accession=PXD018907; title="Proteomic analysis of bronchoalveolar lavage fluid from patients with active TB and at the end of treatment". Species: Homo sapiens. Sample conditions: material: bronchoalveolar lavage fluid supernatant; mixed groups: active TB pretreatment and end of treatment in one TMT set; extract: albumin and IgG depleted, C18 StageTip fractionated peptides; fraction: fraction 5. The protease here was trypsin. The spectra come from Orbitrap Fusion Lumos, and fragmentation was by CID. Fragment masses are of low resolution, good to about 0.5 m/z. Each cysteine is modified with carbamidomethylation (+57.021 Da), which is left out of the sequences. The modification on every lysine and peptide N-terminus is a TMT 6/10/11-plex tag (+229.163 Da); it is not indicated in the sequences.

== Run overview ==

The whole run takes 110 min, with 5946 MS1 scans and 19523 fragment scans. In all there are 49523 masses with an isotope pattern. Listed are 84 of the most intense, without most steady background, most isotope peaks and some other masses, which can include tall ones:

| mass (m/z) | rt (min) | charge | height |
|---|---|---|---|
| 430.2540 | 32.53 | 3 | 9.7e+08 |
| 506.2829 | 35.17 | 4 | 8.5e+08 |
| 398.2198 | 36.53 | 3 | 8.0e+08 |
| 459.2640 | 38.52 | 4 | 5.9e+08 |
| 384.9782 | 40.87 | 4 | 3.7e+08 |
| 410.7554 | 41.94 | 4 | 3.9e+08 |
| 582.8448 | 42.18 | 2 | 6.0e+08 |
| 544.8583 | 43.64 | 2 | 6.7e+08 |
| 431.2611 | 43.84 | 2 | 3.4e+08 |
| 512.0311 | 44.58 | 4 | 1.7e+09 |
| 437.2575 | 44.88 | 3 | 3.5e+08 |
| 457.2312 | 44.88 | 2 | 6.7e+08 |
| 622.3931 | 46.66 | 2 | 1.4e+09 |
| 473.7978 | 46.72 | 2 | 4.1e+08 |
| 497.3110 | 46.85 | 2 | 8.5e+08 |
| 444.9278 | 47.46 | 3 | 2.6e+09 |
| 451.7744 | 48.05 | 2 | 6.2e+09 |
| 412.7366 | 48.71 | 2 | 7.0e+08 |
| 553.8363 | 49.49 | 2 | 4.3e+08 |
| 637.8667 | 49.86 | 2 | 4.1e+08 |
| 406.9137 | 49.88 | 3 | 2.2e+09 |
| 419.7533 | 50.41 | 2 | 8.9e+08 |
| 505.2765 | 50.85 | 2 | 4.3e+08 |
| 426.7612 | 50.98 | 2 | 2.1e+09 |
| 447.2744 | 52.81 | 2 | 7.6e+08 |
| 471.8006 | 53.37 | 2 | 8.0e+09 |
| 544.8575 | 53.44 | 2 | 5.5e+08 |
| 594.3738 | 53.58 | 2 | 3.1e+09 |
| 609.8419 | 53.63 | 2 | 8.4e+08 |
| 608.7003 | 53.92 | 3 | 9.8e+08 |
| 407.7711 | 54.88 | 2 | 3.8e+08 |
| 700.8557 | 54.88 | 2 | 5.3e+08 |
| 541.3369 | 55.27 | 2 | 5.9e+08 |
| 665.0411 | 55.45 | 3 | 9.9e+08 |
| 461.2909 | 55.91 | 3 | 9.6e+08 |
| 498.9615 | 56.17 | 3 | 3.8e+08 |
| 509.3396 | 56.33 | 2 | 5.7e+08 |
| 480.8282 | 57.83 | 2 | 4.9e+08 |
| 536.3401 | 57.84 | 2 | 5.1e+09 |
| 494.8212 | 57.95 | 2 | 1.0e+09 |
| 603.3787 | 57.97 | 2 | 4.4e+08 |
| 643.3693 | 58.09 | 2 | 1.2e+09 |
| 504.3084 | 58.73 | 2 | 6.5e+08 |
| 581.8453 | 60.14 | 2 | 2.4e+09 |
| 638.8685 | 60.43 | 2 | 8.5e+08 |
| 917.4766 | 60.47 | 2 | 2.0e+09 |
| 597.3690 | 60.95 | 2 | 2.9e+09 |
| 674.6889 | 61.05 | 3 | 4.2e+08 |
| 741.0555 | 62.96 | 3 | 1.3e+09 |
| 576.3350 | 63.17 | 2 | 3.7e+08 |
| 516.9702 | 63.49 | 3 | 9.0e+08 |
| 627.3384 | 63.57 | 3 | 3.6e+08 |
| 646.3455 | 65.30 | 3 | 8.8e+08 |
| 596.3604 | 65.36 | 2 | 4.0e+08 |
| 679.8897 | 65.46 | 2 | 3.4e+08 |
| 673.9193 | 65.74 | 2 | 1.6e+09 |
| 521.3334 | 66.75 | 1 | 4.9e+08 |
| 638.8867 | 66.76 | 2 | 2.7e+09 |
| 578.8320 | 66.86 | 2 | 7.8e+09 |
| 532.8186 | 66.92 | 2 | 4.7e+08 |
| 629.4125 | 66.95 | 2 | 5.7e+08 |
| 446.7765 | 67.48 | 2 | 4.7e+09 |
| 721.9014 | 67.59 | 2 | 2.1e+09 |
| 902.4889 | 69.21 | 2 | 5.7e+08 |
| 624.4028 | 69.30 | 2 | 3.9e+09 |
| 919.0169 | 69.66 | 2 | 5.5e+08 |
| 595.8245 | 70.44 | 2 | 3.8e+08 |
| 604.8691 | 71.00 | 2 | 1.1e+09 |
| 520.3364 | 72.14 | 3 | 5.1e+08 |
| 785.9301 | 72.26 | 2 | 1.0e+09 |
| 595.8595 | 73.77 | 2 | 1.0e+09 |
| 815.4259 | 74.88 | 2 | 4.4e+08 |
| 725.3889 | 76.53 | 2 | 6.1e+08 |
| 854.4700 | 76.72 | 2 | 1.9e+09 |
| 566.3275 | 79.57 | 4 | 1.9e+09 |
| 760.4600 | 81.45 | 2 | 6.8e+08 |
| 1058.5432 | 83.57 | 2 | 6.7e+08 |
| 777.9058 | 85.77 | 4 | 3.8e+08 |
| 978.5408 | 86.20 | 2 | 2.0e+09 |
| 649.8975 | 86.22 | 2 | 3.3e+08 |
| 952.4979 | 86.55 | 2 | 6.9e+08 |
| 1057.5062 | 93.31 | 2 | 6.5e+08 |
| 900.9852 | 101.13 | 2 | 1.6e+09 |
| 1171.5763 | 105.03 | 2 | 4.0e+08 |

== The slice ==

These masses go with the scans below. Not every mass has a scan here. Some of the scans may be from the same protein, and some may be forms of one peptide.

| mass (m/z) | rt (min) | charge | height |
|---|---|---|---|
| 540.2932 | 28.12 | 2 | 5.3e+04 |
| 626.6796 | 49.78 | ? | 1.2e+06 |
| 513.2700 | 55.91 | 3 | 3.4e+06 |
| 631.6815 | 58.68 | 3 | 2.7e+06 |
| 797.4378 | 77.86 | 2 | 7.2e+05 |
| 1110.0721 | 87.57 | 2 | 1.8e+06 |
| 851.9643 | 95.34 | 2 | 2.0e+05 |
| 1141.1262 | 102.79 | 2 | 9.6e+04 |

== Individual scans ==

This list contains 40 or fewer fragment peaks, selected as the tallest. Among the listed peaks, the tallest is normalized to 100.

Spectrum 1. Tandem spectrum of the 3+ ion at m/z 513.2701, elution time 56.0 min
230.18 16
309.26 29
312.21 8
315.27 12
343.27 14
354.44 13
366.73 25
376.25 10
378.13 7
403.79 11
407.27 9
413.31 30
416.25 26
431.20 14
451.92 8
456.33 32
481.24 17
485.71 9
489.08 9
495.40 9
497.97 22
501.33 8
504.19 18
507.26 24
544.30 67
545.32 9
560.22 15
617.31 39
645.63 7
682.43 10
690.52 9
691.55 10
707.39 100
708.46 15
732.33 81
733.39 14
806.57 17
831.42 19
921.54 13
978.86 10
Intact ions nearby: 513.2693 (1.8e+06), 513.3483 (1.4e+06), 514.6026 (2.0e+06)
Labelled peaks:
* 312.21 = y2 +HR
* 413.31 = y3 +T
* 560.22 = y4 +F
* 617.31 = y5 +G
* 309.26 = y5++
* 921.54 = b6
* 682.43 = b10++
* 507.26 = prec-H2O+++
Sequence: DSLYVNGFTHR [high, 99%]

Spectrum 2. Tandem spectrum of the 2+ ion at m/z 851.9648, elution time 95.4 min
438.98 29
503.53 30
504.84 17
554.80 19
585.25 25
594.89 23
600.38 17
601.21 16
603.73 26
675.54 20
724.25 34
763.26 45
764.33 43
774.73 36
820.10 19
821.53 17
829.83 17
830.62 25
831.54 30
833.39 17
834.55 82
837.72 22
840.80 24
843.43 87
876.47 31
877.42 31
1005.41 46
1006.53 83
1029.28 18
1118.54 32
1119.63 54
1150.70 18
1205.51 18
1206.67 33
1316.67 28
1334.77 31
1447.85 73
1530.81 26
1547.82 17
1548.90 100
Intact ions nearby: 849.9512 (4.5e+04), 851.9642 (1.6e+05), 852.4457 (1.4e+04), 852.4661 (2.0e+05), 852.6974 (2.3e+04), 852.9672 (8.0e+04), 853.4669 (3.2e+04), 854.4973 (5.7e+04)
Labelled peaks:
* 585.25 = y5
* 600.38 = b3 +EQL
* 763.26 = b4 +Y
* 876.47 = b5 +L
* 1005.41 = b6 +E
* 1118.54 = b7 +L
* 1205.51 = b8 +S
* 1547.82 = b11 +QLT
* 1316.67 = b9-NH3
* 1530.81 = b11-NH3
Sequence: EQLYLELSQLTH [high, 99%]

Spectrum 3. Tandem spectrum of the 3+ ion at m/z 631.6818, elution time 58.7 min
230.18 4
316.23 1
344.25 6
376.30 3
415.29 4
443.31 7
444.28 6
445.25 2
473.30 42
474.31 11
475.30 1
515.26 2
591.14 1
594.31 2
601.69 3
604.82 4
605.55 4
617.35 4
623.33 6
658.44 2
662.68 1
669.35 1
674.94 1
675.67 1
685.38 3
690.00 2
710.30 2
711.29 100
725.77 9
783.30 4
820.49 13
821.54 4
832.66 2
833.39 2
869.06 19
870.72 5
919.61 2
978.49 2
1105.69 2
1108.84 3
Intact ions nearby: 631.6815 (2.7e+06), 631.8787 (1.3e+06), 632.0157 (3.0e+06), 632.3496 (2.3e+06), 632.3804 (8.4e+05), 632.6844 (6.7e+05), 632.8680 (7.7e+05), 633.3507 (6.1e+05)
Labelled peaks:
* 376.30 = y1 +K
* 473.30 = y2 +P
* 685.38 = y4 +PD
* 1105.69 = y7 +TYR
* 725.77 = y10++ +AIC
* 444.28 = b2 +VD
* 515.26 = b3 +A
* 604.82 = b8++
* 711.29 = b10++ +PD
* 445.25 = b2 13C
* 474.31 = y2 13C
Sequence: VDAICTYRPDPK [high, 99%]

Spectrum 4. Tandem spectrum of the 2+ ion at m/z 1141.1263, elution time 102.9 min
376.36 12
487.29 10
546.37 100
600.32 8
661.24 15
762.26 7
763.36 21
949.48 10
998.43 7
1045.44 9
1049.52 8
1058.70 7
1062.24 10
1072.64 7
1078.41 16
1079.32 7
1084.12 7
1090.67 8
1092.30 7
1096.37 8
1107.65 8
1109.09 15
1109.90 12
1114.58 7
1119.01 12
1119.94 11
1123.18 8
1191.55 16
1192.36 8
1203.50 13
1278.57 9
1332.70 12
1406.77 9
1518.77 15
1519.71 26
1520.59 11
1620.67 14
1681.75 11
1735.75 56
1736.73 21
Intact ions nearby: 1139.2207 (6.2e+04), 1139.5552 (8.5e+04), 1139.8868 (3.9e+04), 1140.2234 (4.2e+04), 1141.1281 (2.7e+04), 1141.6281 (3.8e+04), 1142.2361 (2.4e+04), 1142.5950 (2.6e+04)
Labelled peaks:
* 376.36 = y1 +K
* 546.37 = y3 +GI
* 661.24 = y4 +N[+0.9840]
* 762.26 = y5 +T
* 1090.67 = y8 +SQL
* 1203.50 = y9 +L
* 1332.70 = y10 +E
* 1518.77 = y11 +W
* 1681.75 = y12 +Y
* 487.29 = b2 +EQ
* 600.32 = b3 +L
* 763.36 = b4 +Y
* 949.48 = b5 +W
* 1078.41 = b6 +E
* 1191.55 = b7 +L
* 1278.57 = b8 +S
* 1406.77 = b9 +Q
* 1519.71 = b10 +L
* 1620.67 = b11 +T
* 1735.75 = b12 +N[+0.9840]
* 1072.64 = y8-H2O
* 1079.32 = b6 13C
* 1192.36 = b7 13C
* 1520.59 = b10 13C
* 1736.73 = b12 13C
Sequence: EQLYWELSQLTN[+0.9840]GIK [high, 99%]

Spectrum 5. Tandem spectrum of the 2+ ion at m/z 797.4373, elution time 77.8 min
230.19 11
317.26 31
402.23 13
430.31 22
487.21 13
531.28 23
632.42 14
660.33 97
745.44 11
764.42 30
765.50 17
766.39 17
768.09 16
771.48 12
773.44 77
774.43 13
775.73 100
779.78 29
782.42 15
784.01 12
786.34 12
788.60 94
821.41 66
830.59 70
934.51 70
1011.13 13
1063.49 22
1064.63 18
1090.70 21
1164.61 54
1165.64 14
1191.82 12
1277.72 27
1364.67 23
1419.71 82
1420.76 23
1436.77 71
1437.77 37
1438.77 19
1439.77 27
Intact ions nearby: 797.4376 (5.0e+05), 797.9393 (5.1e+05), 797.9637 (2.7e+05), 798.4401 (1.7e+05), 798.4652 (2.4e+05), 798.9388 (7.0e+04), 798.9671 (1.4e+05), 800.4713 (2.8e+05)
Labelled peaks:
* 764.42 = y6
* 821.41 = y7 +G
* 934.51 = y8 +L
* 1063.49 = y9 +E
* 1164.61 = y10 +T
* 1277.72 = y11 +I
* 317.26 = b1 +S
* 430.31 = b2 +I
* 531.28 = b3 +T
* 660.33 = b4 +E
* 773.44 = b5 +L
* 830.59 = b6 +G
* 1090.70 = b8 +PY
* 1419.71 = b11 +TLD
* 487.21 = y4-NH3
* 632.42 = a4
* 745.44 = a5
* 402.23 = a2 or y7-H2O++
* 788.60 = prec-H2O++
* 765.50 = y6 13C
* 774.43 = b5 13C
* 1064.63 = y9 13C
* 1165.64 = y10 13C
* 1420.76 = b11 13C
Sequence: SITELGPYTLDR [high, 99%]

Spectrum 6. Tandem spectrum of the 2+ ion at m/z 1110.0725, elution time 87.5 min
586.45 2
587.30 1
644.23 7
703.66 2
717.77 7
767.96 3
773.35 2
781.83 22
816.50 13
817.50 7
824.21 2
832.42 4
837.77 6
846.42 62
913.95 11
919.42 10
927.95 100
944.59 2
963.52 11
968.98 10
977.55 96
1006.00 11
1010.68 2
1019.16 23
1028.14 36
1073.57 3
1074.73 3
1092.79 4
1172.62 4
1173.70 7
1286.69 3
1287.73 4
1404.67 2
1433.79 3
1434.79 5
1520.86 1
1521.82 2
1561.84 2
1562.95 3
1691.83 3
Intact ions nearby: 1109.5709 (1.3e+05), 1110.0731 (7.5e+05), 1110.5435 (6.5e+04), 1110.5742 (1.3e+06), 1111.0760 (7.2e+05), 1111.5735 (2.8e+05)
Labelled peaks:
* 816.50 = b3 +NKD
* 944.59 = b4 +Q
* 1073.57 = b5 +E
* 1172.62 = b6 +V
* 1286.69 = b7 +N
* 1433.79 = b8 +F
* 1561.84 = b9 +Q
* 781.83 = b9++
* 846.42 = b10++ +E
* 927.95 = b11++ +Y
* 817.50 = b3 13C
Sequence: NKDQEVNFQEYVTF [high, 99%]

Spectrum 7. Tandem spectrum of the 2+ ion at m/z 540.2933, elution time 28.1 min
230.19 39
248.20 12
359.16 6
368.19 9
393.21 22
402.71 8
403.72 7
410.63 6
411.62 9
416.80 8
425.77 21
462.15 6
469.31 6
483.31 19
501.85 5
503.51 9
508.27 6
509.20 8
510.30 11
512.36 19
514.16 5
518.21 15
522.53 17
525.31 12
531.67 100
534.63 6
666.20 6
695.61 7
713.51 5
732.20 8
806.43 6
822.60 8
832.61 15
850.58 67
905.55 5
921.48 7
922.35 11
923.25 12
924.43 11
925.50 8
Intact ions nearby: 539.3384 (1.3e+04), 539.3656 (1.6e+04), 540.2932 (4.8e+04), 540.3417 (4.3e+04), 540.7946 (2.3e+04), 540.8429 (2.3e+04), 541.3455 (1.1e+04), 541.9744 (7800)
Labelled peaks:
* 503.51 = y4
* 359.16 = b1 +E
* 905.55 = b6
* 806.43 = a5
* 531.67 = prec-H2O++
Sequence: EAM[+15.9949]TRAR [low, 55%]; else something unlisted [low, 45%]

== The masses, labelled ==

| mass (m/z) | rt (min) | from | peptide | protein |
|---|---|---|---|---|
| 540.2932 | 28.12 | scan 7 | EAM[+15.9949]TRAR (uncertain) | - |
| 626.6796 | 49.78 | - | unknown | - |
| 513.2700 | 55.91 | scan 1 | DSLYVNGFTHR | MUC16 |
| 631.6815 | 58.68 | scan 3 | VDAICTYRPDPK | MUC16 |
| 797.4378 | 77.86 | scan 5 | SITELGPYTLDR | MUC16 |
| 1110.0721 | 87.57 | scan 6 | NKDQEVNFQEYVTF | S100A6 |
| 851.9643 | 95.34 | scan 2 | EQLYLELSQLTH | MUC16 |
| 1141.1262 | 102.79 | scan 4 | EQLYWELSQLTN[+0.9840]GIK | MUC16 |

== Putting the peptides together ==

- Scans 1, 2, 3, 4 and 5: 5 peptides of Mucin-16 (MUC16, Q8WXI7). These scans cover residues 12630-12644, 13265-13276, 13547-13558, 13876-13887 and 13900-13910 of its 14507 residues.